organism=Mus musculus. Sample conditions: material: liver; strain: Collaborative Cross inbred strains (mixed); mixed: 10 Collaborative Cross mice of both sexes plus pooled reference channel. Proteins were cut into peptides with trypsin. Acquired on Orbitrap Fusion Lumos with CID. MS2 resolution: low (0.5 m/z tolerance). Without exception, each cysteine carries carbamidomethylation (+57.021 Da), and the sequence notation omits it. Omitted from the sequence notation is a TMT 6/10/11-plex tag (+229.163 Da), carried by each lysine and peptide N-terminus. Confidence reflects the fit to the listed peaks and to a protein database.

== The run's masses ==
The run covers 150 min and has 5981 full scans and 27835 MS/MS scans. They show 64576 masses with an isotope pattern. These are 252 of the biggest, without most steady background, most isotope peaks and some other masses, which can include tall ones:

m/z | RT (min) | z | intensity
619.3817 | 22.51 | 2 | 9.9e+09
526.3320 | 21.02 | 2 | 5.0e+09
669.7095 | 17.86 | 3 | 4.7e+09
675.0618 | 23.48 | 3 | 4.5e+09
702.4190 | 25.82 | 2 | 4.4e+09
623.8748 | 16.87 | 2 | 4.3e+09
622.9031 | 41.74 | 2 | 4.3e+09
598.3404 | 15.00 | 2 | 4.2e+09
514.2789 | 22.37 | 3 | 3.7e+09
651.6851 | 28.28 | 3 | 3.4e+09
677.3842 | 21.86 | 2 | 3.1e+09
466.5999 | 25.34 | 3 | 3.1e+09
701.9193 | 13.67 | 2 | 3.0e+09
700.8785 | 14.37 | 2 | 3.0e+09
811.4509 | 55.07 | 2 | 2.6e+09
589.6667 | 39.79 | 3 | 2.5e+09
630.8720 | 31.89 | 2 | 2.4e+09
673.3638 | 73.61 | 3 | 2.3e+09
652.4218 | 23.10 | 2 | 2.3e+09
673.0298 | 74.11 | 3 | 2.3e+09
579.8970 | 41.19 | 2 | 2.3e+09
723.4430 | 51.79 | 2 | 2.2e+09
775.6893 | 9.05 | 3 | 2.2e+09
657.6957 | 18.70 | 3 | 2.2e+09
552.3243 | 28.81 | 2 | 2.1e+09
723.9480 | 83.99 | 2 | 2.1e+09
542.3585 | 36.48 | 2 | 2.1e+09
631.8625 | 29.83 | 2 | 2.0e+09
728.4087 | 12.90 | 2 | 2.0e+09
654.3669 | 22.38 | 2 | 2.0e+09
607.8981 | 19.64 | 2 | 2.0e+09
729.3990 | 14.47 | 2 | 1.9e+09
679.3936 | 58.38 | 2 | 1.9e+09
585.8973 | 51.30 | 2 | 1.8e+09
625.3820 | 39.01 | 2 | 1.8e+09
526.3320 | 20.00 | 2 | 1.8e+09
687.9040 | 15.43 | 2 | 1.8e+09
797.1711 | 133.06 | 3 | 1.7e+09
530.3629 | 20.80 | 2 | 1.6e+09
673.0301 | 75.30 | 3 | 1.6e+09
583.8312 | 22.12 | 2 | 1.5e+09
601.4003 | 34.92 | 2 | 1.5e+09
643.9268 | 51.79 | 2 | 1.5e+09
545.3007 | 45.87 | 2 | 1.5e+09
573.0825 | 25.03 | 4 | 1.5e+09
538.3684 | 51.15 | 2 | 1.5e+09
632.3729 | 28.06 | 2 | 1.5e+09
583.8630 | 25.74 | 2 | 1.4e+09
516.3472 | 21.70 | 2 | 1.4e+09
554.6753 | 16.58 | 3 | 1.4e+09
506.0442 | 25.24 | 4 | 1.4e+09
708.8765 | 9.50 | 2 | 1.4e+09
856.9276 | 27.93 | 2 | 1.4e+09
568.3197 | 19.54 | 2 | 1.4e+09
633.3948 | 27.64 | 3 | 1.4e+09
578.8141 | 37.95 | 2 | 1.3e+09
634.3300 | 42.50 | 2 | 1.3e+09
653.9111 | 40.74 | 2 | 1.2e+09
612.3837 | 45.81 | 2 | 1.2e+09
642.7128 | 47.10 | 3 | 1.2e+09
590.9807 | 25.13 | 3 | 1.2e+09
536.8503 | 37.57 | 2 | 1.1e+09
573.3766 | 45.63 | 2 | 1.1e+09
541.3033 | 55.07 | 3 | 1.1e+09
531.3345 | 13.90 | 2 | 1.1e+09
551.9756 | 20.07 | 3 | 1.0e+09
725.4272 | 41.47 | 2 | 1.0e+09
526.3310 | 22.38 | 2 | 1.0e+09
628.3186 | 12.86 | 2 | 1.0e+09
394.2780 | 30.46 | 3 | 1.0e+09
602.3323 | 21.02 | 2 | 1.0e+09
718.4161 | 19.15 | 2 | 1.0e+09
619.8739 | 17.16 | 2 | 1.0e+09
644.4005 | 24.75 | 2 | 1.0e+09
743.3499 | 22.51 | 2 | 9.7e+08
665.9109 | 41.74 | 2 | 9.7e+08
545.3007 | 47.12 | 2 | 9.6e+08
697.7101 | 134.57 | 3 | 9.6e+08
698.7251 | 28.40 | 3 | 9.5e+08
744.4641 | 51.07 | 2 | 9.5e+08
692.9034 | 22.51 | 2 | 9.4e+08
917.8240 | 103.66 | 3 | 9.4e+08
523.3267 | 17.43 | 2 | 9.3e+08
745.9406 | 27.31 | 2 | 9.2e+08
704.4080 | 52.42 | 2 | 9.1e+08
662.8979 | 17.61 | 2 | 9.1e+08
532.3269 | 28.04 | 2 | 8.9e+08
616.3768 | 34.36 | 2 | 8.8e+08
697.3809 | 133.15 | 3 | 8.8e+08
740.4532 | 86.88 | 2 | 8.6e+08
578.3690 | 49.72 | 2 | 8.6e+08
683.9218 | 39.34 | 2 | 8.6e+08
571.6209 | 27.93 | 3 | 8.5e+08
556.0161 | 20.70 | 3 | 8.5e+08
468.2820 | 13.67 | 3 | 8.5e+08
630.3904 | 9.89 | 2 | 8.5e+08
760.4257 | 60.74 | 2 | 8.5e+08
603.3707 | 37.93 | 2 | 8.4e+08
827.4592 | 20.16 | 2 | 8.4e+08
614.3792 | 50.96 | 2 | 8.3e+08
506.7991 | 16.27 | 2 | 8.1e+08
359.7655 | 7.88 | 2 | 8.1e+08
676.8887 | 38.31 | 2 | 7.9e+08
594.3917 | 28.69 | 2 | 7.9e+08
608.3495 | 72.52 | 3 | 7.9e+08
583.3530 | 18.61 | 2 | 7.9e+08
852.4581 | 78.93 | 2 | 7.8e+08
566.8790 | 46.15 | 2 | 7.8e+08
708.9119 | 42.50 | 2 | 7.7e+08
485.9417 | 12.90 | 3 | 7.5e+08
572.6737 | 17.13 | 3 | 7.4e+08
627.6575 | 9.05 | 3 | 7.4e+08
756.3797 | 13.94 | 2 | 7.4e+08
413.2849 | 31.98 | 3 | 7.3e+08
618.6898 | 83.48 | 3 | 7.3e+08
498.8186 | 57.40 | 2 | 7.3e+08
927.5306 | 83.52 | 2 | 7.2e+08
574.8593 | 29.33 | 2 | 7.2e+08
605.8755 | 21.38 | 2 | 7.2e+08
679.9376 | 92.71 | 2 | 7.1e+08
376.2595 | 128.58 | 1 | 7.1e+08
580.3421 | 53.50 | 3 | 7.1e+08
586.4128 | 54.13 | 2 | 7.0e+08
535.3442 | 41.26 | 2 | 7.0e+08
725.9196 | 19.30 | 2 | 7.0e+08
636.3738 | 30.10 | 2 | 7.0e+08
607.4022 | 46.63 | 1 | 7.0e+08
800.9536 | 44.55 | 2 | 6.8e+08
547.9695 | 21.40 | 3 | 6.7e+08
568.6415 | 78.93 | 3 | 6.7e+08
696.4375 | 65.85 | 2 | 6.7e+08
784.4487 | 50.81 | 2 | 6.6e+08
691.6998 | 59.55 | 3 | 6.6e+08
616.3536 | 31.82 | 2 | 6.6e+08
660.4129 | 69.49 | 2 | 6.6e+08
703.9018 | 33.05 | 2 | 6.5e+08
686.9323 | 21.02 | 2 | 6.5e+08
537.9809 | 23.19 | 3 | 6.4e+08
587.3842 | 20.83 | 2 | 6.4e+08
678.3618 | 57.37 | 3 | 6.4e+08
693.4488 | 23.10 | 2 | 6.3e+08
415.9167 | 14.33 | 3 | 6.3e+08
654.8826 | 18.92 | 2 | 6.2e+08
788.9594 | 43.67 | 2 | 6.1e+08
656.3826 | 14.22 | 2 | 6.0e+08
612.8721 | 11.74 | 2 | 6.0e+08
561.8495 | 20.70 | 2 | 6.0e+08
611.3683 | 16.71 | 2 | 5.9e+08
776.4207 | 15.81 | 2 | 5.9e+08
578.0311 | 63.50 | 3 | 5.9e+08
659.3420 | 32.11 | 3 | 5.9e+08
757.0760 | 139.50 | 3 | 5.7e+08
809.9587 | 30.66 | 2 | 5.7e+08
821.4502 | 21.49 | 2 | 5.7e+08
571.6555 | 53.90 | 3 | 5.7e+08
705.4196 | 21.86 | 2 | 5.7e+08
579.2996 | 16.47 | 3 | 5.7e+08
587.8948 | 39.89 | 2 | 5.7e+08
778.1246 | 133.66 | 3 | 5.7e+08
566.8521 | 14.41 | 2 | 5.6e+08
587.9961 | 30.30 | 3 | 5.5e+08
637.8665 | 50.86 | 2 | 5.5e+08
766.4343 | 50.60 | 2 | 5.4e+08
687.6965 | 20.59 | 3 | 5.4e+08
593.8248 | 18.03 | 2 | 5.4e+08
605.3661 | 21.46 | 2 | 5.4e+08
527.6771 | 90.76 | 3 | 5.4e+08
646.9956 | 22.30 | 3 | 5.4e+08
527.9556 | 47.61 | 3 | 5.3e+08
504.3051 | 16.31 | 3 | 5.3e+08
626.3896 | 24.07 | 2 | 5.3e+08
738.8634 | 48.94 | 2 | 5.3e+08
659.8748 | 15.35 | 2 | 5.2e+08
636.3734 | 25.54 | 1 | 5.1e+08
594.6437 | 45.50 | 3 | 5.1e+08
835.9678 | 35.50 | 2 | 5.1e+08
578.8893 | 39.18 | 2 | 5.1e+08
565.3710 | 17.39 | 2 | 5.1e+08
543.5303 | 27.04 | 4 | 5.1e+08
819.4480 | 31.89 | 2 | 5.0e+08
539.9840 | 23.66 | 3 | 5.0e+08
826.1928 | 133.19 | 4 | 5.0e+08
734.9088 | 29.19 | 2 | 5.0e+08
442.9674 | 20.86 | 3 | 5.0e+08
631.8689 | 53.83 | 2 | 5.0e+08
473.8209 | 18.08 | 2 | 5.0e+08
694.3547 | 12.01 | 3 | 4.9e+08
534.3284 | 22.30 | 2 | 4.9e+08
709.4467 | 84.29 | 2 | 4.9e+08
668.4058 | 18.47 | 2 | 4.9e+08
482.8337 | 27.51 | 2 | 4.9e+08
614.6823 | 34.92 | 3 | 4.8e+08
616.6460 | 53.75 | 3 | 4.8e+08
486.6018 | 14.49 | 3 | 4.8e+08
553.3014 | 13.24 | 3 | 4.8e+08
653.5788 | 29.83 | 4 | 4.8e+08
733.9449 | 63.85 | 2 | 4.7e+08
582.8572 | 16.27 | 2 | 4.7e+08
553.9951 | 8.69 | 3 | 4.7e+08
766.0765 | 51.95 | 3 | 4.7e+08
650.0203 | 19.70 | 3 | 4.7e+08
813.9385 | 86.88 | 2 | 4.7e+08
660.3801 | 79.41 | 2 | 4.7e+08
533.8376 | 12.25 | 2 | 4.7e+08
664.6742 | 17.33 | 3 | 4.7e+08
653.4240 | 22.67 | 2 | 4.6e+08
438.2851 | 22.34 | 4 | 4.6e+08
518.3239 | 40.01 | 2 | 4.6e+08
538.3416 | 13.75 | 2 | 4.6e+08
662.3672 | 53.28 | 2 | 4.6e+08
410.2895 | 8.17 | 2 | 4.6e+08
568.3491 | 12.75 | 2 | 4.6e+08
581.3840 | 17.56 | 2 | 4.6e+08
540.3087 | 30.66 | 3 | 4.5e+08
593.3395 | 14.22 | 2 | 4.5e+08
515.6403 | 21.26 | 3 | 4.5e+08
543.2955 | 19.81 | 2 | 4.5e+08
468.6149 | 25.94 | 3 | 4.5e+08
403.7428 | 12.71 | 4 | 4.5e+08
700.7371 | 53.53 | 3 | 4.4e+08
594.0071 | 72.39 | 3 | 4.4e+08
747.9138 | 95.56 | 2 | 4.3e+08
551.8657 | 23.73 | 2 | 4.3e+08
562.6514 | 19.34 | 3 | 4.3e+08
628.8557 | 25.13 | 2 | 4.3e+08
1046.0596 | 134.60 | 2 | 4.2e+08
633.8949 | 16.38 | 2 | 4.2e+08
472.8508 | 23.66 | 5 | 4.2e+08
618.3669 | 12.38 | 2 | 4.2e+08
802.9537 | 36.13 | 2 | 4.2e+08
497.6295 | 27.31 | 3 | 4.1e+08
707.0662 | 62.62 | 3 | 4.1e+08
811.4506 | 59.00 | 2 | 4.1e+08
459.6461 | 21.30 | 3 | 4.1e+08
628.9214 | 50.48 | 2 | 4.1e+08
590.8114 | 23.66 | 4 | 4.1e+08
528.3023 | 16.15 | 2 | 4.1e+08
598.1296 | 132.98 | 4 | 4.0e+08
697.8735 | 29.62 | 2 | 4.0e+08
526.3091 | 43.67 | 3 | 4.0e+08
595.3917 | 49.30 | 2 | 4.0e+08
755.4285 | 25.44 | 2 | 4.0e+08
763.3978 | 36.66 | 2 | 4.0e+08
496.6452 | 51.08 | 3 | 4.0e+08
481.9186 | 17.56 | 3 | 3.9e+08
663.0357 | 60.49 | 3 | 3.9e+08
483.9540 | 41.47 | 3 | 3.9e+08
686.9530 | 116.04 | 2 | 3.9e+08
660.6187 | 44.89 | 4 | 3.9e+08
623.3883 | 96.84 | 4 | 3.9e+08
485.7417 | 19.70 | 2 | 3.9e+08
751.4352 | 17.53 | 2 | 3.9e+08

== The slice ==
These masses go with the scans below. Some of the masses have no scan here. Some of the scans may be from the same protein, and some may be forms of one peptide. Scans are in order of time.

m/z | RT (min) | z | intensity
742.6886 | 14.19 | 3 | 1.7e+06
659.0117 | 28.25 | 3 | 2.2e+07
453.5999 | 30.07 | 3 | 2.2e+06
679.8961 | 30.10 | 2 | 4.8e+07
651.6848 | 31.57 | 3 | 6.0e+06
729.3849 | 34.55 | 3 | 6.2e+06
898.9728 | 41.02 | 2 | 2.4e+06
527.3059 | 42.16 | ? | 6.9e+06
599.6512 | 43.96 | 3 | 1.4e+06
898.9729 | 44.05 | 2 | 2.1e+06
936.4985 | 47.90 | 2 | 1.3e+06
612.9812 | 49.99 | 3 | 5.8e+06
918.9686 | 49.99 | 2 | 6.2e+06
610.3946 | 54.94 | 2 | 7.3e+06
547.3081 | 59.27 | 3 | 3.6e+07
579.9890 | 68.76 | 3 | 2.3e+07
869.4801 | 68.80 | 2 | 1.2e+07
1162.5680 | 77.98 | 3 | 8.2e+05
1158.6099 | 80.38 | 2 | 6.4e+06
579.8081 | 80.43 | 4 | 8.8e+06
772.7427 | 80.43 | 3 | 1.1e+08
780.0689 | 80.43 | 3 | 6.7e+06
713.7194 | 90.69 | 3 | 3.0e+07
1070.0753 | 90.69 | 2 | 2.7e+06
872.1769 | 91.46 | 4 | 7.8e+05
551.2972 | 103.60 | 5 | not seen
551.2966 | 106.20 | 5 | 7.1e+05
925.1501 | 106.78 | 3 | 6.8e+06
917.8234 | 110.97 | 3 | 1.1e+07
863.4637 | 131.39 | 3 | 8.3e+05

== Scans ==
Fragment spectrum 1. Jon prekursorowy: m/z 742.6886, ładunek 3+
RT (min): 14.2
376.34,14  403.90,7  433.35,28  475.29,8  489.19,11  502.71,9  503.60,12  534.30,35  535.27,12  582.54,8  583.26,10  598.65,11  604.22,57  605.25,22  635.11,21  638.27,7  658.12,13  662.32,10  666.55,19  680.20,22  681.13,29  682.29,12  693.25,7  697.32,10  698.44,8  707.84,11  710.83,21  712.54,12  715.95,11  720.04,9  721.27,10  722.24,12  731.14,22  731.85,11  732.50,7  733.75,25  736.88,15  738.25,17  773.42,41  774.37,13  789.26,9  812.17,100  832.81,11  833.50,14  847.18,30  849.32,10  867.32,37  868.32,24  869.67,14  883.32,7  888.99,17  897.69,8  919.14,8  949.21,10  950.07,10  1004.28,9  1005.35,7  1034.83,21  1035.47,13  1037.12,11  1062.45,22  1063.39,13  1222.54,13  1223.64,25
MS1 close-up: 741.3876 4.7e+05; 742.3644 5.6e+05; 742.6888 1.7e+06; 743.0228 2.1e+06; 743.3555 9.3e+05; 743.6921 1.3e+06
Labelled peaks: y1 +K (376.34); y2 +G (433.35); y3 +T (534.30); y5 +GF (738.25); y6 +E (867.32); y7++ +H (502.71); y8++ +C (582.54); y12++ (812.17); y13++ +N(deam) (869.67); y14++ +V (919.14); b2 +CV (489.19); b3 +N(deam) (604.22); b5 +GQ (789.26); b6 +C (949.21); b6++ (475.29); b7 +I (1062.45); b8 +C (1222.54); b9++ +H (680.20); b11++ +EG (773.42); b12++ +F (847.18); b13++ +T (897.69); precursor-H2O+++ (736.88); y3 13C (535.27); b3 13C (605.25); y6 13C (868.32); b7 13C (1063.39)
Hits:
1. CVN(deam)GQCICHEGFTGK - 98%
From: Tenascin (Tnc, Q80YX1)

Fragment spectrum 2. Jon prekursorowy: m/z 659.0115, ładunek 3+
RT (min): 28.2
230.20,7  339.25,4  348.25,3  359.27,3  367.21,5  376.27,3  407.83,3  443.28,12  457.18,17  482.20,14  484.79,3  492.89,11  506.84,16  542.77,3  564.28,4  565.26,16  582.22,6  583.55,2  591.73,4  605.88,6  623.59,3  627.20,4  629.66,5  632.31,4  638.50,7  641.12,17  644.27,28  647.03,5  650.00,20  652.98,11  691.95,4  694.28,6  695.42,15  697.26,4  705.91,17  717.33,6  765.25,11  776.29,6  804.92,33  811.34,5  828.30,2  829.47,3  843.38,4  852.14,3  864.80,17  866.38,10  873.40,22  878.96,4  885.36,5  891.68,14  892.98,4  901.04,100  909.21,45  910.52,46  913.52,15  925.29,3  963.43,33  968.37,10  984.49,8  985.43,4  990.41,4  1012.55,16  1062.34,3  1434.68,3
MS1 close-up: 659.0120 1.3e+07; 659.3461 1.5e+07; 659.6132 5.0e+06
Labelled peaks: none
Hits: no reliable match

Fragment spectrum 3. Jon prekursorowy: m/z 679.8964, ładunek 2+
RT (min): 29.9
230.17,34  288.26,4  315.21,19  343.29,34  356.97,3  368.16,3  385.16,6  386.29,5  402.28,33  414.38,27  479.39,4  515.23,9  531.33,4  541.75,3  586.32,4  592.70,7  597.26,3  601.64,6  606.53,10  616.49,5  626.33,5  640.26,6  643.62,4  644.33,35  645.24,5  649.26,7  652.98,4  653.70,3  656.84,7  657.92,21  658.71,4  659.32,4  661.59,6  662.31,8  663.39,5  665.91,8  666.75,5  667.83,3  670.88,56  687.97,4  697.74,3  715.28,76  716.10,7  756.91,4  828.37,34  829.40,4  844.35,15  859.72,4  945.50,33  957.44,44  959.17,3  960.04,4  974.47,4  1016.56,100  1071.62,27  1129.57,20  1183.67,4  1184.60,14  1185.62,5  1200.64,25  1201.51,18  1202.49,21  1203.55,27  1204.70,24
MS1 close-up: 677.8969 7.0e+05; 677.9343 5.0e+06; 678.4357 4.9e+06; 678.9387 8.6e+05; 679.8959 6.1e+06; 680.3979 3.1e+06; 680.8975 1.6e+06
Labelled peaks: y2 +IR (288.26); y3 +N (402.28); y4 +E (531.33); y6 +AI (715.28); y7 +E (844.35); y8 +T (945.50); y9 +A (1016.56); b1 +I (343.29); b2 +A (414.38); b3 +T (515.23); b6 +EAI (828.37); b7 +E (957.44); b8 +N (1071.62); b9 +I (1184.60); y3-NH3 (385.16); a1 (315.21); y5 or b4 (644.33); precursor-H2O++ (670.88); y6 13C (716.10); b6 13C (829.40); b9 13C (1185.62)
Hits:
1. IATEAIENIR - 99%
From: Phosphatidylcholine translocator ABCB4 (Abcb4, P21440)

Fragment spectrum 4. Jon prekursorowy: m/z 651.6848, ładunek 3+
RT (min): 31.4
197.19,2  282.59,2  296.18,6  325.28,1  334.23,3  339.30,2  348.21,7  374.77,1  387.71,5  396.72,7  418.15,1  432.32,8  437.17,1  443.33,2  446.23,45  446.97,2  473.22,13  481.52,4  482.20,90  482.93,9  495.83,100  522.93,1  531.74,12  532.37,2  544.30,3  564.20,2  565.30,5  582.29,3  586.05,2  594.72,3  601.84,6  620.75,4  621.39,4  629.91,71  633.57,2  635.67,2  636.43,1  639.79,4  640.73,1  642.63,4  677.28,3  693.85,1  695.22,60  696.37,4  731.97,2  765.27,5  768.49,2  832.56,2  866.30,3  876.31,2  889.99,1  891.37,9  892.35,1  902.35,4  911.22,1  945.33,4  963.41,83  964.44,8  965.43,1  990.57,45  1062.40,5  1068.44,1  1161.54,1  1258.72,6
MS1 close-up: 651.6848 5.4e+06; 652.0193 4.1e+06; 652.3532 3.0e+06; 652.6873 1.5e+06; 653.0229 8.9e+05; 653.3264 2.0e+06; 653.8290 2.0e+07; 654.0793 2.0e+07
Labelled peaks: y4 (565.30); y7 +TAE (866.30); y8 +P (963.41); y8++ (482.20); y9 +V (1062.40); y9++ (531.74); y10 +V (1161.54); y11 +P (1258.72); y11++ (629.91); b4 (582.29); b6++ +IP (396.72); b7 +V (891.37); b7++ (446.23); b8 +V (990.57); b8++ (495.83); b9++ +P (544.30); b10++ +T (594.72); b14++ (832.56); y8-H2O++ (473.22); y11-H2O++ (620.75); b5 or b12++ (695.22); b7 13C (892.35); y8 13C (964.44)
Hits:
1. HGGTIPVVPTAEFQDR - 99%
From: Glutamate dehydrogenase 1, mitochondrial (Glud1, P26443)

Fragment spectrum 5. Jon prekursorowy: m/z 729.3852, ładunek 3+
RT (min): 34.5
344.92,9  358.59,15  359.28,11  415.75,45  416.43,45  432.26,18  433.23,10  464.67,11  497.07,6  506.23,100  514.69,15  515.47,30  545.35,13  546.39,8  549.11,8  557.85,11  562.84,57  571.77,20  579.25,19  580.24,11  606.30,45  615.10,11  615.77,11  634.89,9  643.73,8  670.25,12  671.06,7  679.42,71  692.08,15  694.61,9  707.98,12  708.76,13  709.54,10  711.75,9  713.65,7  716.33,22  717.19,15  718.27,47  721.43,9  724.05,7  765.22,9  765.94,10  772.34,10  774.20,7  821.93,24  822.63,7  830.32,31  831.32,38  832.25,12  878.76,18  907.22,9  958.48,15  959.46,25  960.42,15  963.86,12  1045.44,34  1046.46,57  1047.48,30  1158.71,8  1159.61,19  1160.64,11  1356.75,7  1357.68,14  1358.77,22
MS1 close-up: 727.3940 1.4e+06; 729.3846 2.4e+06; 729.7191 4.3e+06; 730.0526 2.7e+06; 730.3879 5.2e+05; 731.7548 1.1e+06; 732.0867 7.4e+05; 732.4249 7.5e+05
Labelled peaks: y4 (432.26); y5 +I (545.35); y7 +NL (772.34); y9 +GE (958.48); y10 +S (1045.44); y11 +I (1158.71); y13 +PT (1356.75); b3 +EGY (579.25); b4 +H (716.33); b4++ (358.59); b5 +N (830.32); b5++ (415.75); b6++ +P (464.67); b9++ +TIS (615.10); b10++ +G (643.73); b11++ +E (707.98); b9-H2O++ or b9-NH3++ (606.30)
Hits:
1. EGYHNPTISGENLIGLSR - 99%
From: General transcription factor 3C polypeptide 5 (Gtf3c5, Q8R2T8)

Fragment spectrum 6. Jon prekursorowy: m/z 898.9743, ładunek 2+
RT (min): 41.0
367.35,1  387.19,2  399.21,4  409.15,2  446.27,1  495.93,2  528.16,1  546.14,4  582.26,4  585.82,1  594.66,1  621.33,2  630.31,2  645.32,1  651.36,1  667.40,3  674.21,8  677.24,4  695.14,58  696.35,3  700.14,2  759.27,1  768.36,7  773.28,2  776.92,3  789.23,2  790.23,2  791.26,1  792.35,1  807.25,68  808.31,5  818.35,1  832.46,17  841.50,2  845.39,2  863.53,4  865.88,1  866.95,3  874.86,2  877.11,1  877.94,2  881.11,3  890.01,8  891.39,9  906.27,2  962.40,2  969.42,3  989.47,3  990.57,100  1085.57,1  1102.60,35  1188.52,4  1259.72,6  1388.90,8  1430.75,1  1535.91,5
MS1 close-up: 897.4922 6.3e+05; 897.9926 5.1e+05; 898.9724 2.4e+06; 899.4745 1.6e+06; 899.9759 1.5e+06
Relative to scan 4, this peptide measures about 156.10 Da lighter. Recurring here: that scan's b4, b7, b8 and b14++. Moved by the same mass: that scan's y4 to 409.15 (y3 here), y8 to 807.25 (y7 here), y9 to 906.27 (y8 here), y11 to 1102.60 (y10 here).
Labelled peaks: y3 +FQD (409.15); y7 (807.25); y8 +V (906.27); y10 +PV (1102.60); b4 (582.26); b7 +IPV (891.39); b8 +V (990.57); b10 +PT (1188.52); b11 +A (1259.72); b12 +E (1388.90); b13 +F (1535.91); b14++ +Q (832.46); y7-H2O (789.23); y7-NH3 (790.23); b5-H2O (677.24); a5 (667.40); a7 (863.53); b5 or b12++ (695.14); precursor-H2O++ (890.01); y7-NH3 13C (791.26); y7 13C (808.31)
Hits:
1. HGGTIPVVPTAEFQD - 99%
From: Glutamate dehydrogenase 1, mitochondrial (Glud1, P26443)

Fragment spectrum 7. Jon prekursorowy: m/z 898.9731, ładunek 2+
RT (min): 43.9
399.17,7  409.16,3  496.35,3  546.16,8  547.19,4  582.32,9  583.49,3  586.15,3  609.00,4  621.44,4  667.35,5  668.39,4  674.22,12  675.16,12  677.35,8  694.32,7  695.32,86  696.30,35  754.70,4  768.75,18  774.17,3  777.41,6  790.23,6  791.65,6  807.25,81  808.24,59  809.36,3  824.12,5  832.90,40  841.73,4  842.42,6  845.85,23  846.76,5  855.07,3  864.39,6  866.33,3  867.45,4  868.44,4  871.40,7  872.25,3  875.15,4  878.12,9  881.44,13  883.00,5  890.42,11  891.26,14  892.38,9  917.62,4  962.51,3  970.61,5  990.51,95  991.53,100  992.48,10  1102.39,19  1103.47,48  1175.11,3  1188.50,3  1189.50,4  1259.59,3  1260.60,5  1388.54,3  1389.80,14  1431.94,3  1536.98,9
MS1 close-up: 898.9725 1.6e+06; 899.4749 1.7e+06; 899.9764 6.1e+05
Same precursor as scan 6, but 3 min later. Recurring here: that scan's b7, b8, b10, b11, b14++, y3, y7 and y10.
Labelled peaks: y3 +FQD (409.16); y7 (807.25); y10 +PVV (1102.39); b4 (582.32); b5 +I (695.32); b7 +PV (891.26); b8 +V (990.51); b10 +PT (1188.50); b11 +A (1259.59); b14++ +EFQ (832.90); y7-NH3 (790.23); b5-H2O (677.35); a5 (667.35); a8 (962.51); b4 13C (583.49); b5 13C (696.30); b7 13C (892.38)
Hits:
1. HGGTIPVVPTAEFQD - 99%
From: Glutamate dehydrogenase 1, mitochondrial (Glud1, P26443)

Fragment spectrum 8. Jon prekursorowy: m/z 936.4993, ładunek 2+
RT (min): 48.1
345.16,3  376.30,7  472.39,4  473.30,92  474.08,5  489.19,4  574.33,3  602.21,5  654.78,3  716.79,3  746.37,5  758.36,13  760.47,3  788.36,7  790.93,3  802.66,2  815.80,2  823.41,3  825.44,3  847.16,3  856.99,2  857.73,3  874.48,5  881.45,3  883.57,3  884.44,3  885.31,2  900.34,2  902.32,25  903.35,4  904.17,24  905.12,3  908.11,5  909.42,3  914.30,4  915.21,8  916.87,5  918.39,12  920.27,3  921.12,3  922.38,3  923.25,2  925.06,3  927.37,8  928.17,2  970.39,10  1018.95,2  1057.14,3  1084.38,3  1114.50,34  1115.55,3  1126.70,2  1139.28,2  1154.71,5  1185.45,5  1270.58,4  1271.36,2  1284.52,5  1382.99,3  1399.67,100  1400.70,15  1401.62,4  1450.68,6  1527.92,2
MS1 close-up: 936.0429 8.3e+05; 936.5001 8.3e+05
Labelled peaks: y1 +K (376.30); y2 +P (473.30); y5 +GID (758.36); y7 +PD (970.39); y8 +N (1084.38); y9 +W (1270.58); y12 +GSI (1527.92); b1 +D (345.16); b3 +GS (489.19); b4 +I (602.21); b5 +W (788.36); b6 +N (902.32); b8 +PD (1114.50); b10 +GI (1284.52); b11 +D (1399.67); a4 (574.33); a5 (760.47); b6 13C (903.35); b8 13C (1115.55); b11 13C (1400.70)
Hits:
1. DGSIWNPDGIDPK - 99%
From: Glutamate dehydrogenase 1, mitochondrial (Glud1, P26443)

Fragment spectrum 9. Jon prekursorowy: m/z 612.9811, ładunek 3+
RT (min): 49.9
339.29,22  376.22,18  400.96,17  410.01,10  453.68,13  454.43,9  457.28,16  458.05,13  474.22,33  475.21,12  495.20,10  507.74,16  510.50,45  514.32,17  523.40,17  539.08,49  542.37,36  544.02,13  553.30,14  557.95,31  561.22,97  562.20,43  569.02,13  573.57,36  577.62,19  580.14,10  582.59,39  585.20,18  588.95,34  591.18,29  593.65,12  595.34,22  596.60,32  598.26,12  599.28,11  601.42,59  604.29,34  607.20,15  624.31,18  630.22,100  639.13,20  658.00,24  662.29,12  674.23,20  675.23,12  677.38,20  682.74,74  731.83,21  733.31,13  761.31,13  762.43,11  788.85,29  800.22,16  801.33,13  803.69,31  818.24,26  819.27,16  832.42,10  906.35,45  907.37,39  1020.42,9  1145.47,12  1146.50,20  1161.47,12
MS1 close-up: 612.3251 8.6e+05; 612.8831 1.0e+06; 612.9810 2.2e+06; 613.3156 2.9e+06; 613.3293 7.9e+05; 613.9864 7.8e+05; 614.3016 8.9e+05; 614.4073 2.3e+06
Labelled peaks: y4 (474.22); y5 +S (561.22); y6 +I (674.23); y7 +S (761.31); y8 +G (818.24); y11++ +FEL (604.29); y12++ +D (662.29); b4 (630.22); b6 +FE (906.35); b7++ +L (510.50); b8++ +G (539.08); b9++ +S (582.59); b11++ +IS (682.74); b13++ +NQ (803.69); b9-H2O (1145.47); precursor-H2O+++ (607.20); y4 13C (475.21); y5 13C (562.20); y8 13C (819.27)
Hits:
1. LDGDFELGSISNQGR - 99%
From: Phosphatidylcholine translocator ABCB4 (Abcb4, P21440)

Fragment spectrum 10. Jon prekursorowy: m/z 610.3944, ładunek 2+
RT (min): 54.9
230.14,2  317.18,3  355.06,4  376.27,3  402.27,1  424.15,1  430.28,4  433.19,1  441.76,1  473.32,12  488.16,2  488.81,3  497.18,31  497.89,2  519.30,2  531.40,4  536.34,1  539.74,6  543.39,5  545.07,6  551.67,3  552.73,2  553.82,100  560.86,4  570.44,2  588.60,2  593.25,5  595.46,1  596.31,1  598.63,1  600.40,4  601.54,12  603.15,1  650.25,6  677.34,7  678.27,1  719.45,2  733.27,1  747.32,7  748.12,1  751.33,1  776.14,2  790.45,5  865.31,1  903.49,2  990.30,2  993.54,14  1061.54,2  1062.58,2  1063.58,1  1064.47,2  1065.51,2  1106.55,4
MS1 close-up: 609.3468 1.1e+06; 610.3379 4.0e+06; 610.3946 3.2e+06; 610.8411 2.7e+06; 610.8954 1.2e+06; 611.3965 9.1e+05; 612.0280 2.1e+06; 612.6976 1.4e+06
Labelled peaks: y1 +K (376.27); y2 +P (473.32); y4 +GF (677.34); y5 +L (790.45); y6 +I (903.49); b1 +S (317.18); b2 +I (430.28); b3 +L (543.39); b4 +G (600.40); b5 +F (747.32); precursor-H2O++ (601.54); y4 13C (678.27)
Hits:
1. SILGFPK - 99%
From: Glutamate dehydrogenase 1, mitochondrial (Glud1, P26443)

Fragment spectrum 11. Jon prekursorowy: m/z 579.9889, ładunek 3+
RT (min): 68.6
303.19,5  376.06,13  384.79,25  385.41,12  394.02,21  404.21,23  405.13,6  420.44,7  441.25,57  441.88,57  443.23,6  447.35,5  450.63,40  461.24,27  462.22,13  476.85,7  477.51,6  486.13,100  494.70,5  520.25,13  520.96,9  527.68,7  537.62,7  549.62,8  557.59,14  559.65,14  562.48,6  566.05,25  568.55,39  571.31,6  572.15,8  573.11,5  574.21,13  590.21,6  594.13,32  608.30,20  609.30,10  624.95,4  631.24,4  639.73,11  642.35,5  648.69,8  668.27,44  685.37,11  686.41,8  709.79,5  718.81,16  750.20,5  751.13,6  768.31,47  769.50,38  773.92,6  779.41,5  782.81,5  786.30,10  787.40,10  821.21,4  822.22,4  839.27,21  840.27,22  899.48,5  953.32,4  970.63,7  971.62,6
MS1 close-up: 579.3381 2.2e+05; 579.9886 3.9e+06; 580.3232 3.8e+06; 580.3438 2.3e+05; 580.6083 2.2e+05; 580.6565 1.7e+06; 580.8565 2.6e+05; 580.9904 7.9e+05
Labelled peaks: y3 +TQR (404.21); y4 +G (461.24); y5 +F (608.30); y6 +C (768.31); y6++ (384.79); y7 +A (839.27); b5 (685.37); b7 +TL (899.48); b7++ (450.63); b8 +A (970.63); b8++ (486.13); b9++ +C (566.05); b10++ +F (639.73); b11++ +G (668.27); b12++ +T (718.81); y4-H2O (443.23); b7-H2O++ (441.25); precursor-H2O+++ (574.21); y3 13C (405.13); y5 13C (609.30)
Hits:
1. TAVALTLACFGTQR - 99%
From: Arginase-1 (Arg1, Q61176)

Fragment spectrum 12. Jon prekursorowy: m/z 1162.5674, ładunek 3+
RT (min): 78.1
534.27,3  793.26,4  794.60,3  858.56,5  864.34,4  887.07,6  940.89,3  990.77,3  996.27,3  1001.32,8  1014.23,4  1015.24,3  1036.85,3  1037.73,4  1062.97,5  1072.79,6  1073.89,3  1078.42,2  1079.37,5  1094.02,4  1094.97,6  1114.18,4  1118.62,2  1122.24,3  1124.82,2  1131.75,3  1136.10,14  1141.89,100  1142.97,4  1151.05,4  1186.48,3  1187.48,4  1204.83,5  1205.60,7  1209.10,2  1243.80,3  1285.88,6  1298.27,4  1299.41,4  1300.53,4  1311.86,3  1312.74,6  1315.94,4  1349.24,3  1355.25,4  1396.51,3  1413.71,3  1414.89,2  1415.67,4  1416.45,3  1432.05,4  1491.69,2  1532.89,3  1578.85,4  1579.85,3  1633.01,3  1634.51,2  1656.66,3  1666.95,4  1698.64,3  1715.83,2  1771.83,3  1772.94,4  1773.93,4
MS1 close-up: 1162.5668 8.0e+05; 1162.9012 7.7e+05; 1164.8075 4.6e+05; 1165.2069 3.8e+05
Labelled peaks: y3 +TGK (534.27); y5 +CV (793.26); y6 +A (864.34); y7 +H (1001.32); y9 +NA (1186.48); b7 (1078.42); b10 +TYA (1413.71); b17++ (1094.02); b18-H2O++ or b18-NH3++ (1141.89); b10 13C (1414.89)
Hits:
1. EM(ox)SWIADTYASTIGHYDINAHACVTGK - 90%
From: Glutamate dehydrogenase 1, mitochondrial (Glud1, P26443)

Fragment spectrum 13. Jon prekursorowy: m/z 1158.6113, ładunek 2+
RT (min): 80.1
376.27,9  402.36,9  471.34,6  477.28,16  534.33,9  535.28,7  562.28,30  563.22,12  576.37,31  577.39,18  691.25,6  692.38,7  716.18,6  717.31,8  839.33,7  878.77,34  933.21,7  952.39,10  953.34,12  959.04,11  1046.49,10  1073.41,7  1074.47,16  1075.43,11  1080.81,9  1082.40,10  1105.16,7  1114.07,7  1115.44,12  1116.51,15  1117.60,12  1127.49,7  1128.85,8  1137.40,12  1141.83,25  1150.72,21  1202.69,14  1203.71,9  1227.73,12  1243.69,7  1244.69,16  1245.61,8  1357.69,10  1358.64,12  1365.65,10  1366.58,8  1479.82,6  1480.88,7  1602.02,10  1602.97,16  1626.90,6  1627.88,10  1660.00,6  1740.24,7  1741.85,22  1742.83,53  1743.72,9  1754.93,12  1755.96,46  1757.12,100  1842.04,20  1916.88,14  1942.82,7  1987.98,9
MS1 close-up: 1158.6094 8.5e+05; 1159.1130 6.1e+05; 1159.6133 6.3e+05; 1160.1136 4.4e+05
Labelled peaks: y1 +K (376.27); y2 +T (477.28); y3 +V (576.37); y4 +D (691.25); y6 +NF (952.39); y7 +Y (1115.44); y8 +Q (1243.69); y13 (1754.93); b2 +TA (402.36); b3 +C (562.28); b8 (1073.41); a3 (534.33); b3 13C (563.22)
Hits:
1. TACPGPFLQYNFDVTK - 90%
From: Acetyl-coenzyme A synthetase, cytoplasmic (Acss2, Q9QXG4)

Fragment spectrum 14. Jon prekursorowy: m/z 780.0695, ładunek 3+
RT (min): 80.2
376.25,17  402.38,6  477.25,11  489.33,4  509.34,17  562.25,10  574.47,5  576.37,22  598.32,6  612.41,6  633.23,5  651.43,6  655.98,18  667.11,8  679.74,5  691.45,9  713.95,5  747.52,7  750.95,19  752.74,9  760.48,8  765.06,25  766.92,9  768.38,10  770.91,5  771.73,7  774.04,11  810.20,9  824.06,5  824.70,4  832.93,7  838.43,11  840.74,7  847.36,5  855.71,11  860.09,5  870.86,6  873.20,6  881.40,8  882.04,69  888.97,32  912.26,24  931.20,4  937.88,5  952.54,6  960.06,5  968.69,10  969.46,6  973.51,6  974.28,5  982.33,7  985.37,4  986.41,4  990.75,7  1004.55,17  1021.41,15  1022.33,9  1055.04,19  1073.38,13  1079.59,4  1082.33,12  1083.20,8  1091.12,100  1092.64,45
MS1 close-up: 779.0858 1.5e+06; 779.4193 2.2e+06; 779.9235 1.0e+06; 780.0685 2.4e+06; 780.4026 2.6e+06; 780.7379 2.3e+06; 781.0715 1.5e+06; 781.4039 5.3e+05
Against scan 13, the neutral mass is about 21.98 Da heavier. The peaks in common include that scan's b3, b8, y1, y2 and y3.
Labelled peaks: y1 +K (376.25); y2 +T (477.25); y3 +V (576.37); y8++ (633.23); y13++ (888.97); y15++ +AC (1004.55); b3 +TAC (562.25); b8 (1073.38); b13++ (882.04); precursor-H2O+++ (774.04)
Hits:
1. TACPGPFLQYNFDVTK and a sodium ion in place of a proton (+21.982 Da), position not fixed by the fragments - 90%
From: Acetyl-coenzyme A synthetase, cytoplasmic (Acss2, Q9QXG4)

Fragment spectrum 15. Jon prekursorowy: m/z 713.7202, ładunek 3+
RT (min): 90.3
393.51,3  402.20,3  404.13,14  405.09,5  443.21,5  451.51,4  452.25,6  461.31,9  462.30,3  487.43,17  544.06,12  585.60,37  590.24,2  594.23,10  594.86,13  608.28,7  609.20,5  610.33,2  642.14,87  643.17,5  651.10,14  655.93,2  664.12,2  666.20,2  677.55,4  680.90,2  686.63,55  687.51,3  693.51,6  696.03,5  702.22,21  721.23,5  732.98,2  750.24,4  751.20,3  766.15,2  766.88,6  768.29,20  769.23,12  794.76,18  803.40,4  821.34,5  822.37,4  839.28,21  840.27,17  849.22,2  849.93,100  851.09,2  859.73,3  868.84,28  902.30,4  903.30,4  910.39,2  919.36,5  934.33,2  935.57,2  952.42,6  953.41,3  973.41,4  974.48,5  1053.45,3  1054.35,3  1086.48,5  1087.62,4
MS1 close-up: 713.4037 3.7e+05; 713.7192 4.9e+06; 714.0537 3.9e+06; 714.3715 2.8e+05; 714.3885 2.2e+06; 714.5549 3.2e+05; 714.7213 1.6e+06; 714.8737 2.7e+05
Relative to scan 11, this peptide measures about 401.19 Da heavier. The peaks in common include that scan's y3, y4, y5, y6 and y7. Shifted by that mass, divided by the ion's charge: that scan's b7++ to 651.10 (b11++ here), b8++ to 686.63 (b12++ here), b11++ to 868.84 (b15++ here).
Labelled peaks: y3 +TQR (404.13); y4 +G (461.31); y5 +F (608.28); y6 +C (768.29); y7 +A (839.28); y8 +L (952.42); y9 +T (1053.45); b6 (803.40); b8 +VA (973.41); b8++ (487.43); b9++ +L (544.06); b10++ +T (594.23); b11++ +L (651.10); b12++ +A (686.63); b15++ +CFG (868.84); y4-H2O (443.21); y7-H2O (821.34); b10-H2O++ (585.60); b11-H2O++ (642.14); y3 13C (405.09); y4 13C (462.30); y6 13C (769.23); y8 13C (953.41); y9 13C (1054.35)
Hits:
1. STVNTAVALTLACFGTQR - 90%
From: Arginase-1 (Arg1, Q61176)

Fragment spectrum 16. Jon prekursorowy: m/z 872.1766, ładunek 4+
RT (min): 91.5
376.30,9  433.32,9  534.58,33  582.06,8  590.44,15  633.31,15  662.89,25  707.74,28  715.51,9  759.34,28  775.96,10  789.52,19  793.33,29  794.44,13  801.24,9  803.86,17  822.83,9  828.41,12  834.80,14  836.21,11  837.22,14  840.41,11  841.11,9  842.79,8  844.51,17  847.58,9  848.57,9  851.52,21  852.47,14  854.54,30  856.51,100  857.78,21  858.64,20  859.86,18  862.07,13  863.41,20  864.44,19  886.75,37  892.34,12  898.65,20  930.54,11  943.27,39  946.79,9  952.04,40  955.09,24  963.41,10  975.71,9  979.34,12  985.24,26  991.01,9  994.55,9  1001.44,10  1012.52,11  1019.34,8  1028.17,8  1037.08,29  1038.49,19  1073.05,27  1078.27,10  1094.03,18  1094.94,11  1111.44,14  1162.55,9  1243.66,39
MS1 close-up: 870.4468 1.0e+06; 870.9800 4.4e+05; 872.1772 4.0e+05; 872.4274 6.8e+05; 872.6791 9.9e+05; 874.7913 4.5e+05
Same neutral mass as scan 12, in a different charge state, but 13 min later. The peaks in common include that scan's b17++, y3, y5 and y7.
Labelled peaks: y1 +K (376.30); y2 +G (433.32); y3 +T (534.58); y4 +V (633.31); y5 +C (793.33); y7 +HA (1001.44); y15++ (943.27); b6 (963.41); b15++ (955.09); b17++ +YD (1094.03); b23+++ (952.04); y6-NH3 (847.58); y14++ or b14++ (886.75); y5 13C (794.44)
Hits:
1. EM(ox)SWIADTYASTIGHYDINAHACVTGK - 98%
From: Glutamate dehydrogenase 1, mitochondrial (Glud1, P26443)

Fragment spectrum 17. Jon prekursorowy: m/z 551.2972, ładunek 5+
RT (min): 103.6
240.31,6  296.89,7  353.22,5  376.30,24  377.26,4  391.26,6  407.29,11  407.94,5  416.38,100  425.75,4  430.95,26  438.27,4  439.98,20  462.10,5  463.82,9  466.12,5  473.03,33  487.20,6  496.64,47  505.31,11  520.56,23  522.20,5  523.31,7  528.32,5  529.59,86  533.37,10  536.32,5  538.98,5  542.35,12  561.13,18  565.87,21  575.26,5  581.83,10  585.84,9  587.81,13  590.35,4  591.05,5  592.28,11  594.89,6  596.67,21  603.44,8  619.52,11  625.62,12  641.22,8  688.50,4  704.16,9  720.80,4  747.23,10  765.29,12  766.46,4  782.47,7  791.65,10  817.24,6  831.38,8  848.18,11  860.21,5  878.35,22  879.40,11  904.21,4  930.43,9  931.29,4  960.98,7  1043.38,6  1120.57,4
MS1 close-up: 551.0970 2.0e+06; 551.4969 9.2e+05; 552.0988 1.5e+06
Labelled peaks: y1 +K (376.30); y2 +E (505.31); y3 +S (592.28); y6 +PAA (831.38); y6++ (416.38); y7++ +I (473.03); y8++ +L (529.59); y9++ +I (585.84); b5 (765.29); b6 +I (878.35); b7++ +L (496.64); b8 +E (1120.57); b12++ (791.65); b13++ +I (848.18); b15++ +LI (960.98); y2-H2O (487.20); y3-NH3 (575.26); b5-H2O (747.23); b12-H2O++ (782.47); y1 13C (377.26); b5 13C (766.46); b6 13C (879.40)
Hits:
1. VYEGSILEADCDILIPAASEK isolated at M+1 - 99%
From: Glutamate dehydrogenase 1, mitochondrial (Glud1, P26443)

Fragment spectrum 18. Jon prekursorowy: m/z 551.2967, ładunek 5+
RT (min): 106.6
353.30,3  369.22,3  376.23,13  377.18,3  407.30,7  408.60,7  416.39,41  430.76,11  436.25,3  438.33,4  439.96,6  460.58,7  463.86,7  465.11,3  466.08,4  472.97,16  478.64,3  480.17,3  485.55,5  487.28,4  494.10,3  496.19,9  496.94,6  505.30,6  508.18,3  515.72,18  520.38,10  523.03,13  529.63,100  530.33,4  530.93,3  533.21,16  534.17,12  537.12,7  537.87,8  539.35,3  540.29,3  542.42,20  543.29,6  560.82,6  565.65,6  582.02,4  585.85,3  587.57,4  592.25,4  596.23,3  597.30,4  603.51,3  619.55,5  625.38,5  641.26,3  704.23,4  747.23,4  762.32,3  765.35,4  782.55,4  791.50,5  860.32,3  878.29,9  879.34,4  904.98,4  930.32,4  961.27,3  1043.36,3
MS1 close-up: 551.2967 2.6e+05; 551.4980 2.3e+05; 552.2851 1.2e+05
Labelled peaks: y1 +K (376.23); y2 +E (505.30); y3 +S (592.25); y6++ +PAA (416.39); y7++ +I (472.97); y8++ +L (529.63); b5 (765.35); b6 +I (878.29); b7++ +L (496.19); y1 13C (377.18); b6 13C (879.34)
Hits:
1. VYEGSILEADCDILIPAASEK isolated at M+1 - 90%
From: Glutamate dehydrogenase 1, mitochondrial (Glud1, P26443)

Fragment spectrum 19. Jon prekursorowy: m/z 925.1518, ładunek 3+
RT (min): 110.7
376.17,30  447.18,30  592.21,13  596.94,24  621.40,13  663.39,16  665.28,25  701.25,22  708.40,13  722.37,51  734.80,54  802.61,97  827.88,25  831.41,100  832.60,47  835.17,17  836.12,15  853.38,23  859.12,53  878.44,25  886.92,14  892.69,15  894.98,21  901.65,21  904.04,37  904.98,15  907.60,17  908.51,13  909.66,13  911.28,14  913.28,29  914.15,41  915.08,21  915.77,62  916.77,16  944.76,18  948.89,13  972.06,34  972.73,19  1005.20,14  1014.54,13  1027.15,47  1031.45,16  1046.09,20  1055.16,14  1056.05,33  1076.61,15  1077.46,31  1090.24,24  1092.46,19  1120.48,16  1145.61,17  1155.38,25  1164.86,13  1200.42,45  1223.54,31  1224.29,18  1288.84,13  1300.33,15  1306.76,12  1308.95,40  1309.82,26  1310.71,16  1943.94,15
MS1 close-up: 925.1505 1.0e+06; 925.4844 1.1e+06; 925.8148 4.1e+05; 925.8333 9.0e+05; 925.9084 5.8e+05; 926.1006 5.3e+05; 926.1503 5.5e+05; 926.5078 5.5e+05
Labelled peaks: y1 +K (376.17); y3 +SE (592.21); y4 +A (663.39); y6 +PA (831.41); y7 +I (944.76); y11++ (734.80); y13++ +AD (827.88); y15++ +LE (948.89); y16++ +I (1005.20); y18++ +GS (1077.46); y20++ +YE (1223.54); b3 +VYE (621.40); b6 +GSI (878.44); b8 +LE (1120.48); b10 +AD (1306.76); b12++ +CD(na) (802.61); b13++ +I (859.12); b14++ +L (915.77); b15++ +I (972.06); b17++ +PA (1056.05); y6 13C (832.60)
Hits:
1. VYEGSILEADCDILIPAASEK, carrying a sodium ion in place of a proton (+21.982 Da) at an undetermined site - 90%
From: Glutamate dehydrogenase 1, mitochondrial (Glud1, P26443)

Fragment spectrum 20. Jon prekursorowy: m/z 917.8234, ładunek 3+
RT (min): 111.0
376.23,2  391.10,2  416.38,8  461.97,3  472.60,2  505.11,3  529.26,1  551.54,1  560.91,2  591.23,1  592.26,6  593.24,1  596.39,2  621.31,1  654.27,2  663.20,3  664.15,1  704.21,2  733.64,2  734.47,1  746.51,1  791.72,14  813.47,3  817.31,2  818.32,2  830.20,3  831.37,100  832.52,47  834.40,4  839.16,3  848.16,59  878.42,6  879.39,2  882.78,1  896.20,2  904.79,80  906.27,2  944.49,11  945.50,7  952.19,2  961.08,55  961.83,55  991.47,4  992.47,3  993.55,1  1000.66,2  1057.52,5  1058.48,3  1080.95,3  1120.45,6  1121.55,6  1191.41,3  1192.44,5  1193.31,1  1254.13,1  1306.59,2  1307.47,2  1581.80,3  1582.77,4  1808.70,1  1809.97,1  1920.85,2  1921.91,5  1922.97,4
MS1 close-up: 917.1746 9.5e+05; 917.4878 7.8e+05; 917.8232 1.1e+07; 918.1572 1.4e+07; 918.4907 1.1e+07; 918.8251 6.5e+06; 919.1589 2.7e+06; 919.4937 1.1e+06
Against scan 19, this peptide measures about 21.99 Da lighter. The peaks in common include scan 19's b6, b8, b10, y1, y3, y4, y6 and y7. Shifted by that mass, divided by the ion's charge: scan 19's b12++ to 791.72, b13++ to 848.16, b14++ to 904.79, b15++ to 961.08.
Labelled peaks: y1 +K (376.23); y2 +E (505.11); y3 +S (592.26); y4 +A (663.20); y6 +PA (831.37); y6++ (416.38); y7 +I (944.49); y8 +L (1057.52); b6 (878.42); b7 +L (991.47); b8 +E (1120.45); b9 +A (1191.41); b10 +D (1306.59); b12 +CD (1581.80); b12++ (791.72); b13++ +I (848.16); b14++ +L (904.79); b15 +I (1920.85); b15++ (961.08); b18++ +PAA (1080.95); y6-H2O (813.47); b16-H2O++ (1000.66); y4 13C (664.15); y6 13C (832.52); b6 13C (879.39); y7 13C (945.50); b7 13C (992.47); y8 13C (1058.48)
Hits:
1. VYEGSILEADCDILIPAASEK - 99%
From: Glutamate dehydrogenase 1, mitochondrial (Glud1, P26443)

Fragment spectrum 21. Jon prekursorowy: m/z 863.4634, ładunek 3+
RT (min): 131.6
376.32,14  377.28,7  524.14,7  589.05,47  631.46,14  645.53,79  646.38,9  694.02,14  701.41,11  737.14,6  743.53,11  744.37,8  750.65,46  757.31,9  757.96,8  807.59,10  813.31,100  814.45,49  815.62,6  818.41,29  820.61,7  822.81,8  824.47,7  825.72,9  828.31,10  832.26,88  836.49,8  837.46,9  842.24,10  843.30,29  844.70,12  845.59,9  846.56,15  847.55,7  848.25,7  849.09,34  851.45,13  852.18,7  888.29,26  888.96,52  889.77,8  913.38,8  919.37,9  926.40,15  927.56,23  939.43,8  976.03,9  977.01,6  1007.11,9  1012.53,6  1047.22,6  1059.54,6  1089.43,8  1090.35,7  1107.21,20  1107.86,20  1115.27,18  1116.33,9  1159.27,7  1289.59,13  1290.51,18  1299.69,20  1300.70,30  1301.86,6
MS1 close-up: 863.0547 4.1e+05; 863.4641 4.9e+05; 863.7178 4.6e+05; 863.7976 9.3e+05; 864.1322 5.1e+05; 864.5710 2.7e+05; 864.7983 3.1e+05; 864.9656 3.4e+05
Labelled peaks: y7 (813.31); y8 +I (926.40); y9 +Y (1089.43); y11 +PL (1299.69); b5 (919.37); b6++ +Q (524.14); b7++ +E (589.05); b8 +L (1289.59); b8++ (645.53); b9++ +P (694.02); b10++ +L (750.65); b11++ +Y (832.26); b12++ +I (888.96); b11-H2O++ (822.81); y7 13C (814.45)
Hits:
1. EEFFHQELPLYIPPPIFSR - 99%
From: General transcription factor 3C polypeptide 5 (Gtf3c5, Q8R2T8)

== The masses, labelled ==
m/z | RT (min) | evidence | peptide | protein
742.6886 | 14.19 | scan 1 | CVN(deam)GQCICHEGFTGK | Tnc
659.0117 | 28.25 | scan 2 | unknown | -
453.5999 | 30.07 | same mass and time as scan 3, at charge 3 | IATEAIENIR | Abcb4
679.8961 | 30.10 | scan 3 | IATEAIENIR | Abcb4
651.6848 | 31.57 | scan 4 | HGGTIPVVPTAEFQDR | Glud1
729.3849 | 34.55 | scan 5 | EGYHNPTISGENLIGLSR | Gtf3c5
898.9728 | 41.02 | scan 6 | HGGTIPVVPTAEFQD | Glud1
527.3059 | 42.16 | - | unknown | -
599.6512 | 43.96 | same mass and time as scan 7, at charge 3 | HGGTIPVVPTAEFQD | Glud1
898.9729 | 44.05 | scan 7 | HGGTIPVVPTAEFQD | Glud1
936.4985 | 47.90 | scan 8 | DGSIWNPDGIDPK | Glud1
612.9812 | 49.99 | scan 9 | LDGDFELGSISNQGR | Abcb4
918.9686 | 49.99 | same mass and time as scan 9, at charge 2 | LDGDFELGSISNQGR | Abcb4
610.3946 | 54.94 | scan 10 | SILGFPK | Glud1
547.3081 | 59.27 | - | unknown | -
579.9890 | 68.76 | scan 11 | TAVALTLACFGTQR | Arg1
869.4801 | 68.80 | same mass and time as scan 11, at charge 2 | TAVALTLACFGTQR | Arg1
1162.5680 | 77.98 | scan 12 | EM(ox)SWIADTYASTIGHYDINAHACVTGK | Glud1
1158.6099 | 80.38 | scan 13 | TACPGPFLQYNFDVTK | Acss2
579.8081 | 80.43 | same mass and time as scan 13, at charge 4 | TACPGPFLQYNFDVTK | Acss2
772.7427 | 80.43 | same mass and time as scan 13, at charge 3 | TACPGPFLQYNFDVTK | Acss2
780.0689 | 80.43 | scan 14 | TACPGPFLQYNFDVTK and a sodium ion in place of a proton (+21.982 Da), position not fixed by the fragments | Acss2
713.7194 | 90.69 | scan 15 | STVNTAVALTLACFGTQR | Arg1
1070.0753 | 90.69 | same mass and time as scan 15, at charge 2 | STVNTAVALTLACFGTQR | Arg1
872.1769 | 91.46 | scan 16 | EM(ox)SWIADTYASTIGHYDINAHACVTGK | Glud1
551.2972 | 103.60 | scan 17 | VYEGSILEADCDILIPAASEK isolated at M+1 | Glud1
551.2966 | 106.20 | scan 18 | VYEGSILEADCDILIPAASEK isolated at M+1 | Glud1
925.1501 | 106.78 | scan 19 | VYEGSILEADCDILIPAASEK, carrying a sodium ion in place of a proton (+21.982 Da) at an undetermined site | Glud1
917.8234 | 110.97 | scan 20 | VYEGSILEADCDILIPAASEK | Glud1
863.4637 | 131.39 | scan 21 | EEFFHQELPLYIPPPIFSR | Gtf3c5

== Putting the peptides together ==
- Scans 3 and 9: 2 peptides of Phosphatidylcholine translocator ABCB4 (Abcb4, P21440). These scans cover residues 14-28 and 892-901 of its 1276 residues.
- Scans 4, 6, 7, 8, 10, 12, 16, 17, 18, 19 and 20: 6 peptides of Glutamate dehydrogenase 1, mitochondrial (Glud1, P26443). These scans cover residues 232-258, 334-346, 357-363, 366-386 and 481-496 of its 558 residues.
- Scans 5 and 21: 2 peptides of General transcription factor 3C polypeptide 5 (Gtf3c5, Q8R2T8). These scans cover residues 157-175 and 192-209 of its 520 residues.
- Scans 11 and 15: 2 peptides of Arginase-1 (Arg1, Q61176). These scans cover residues 291-308 of its 323 residues.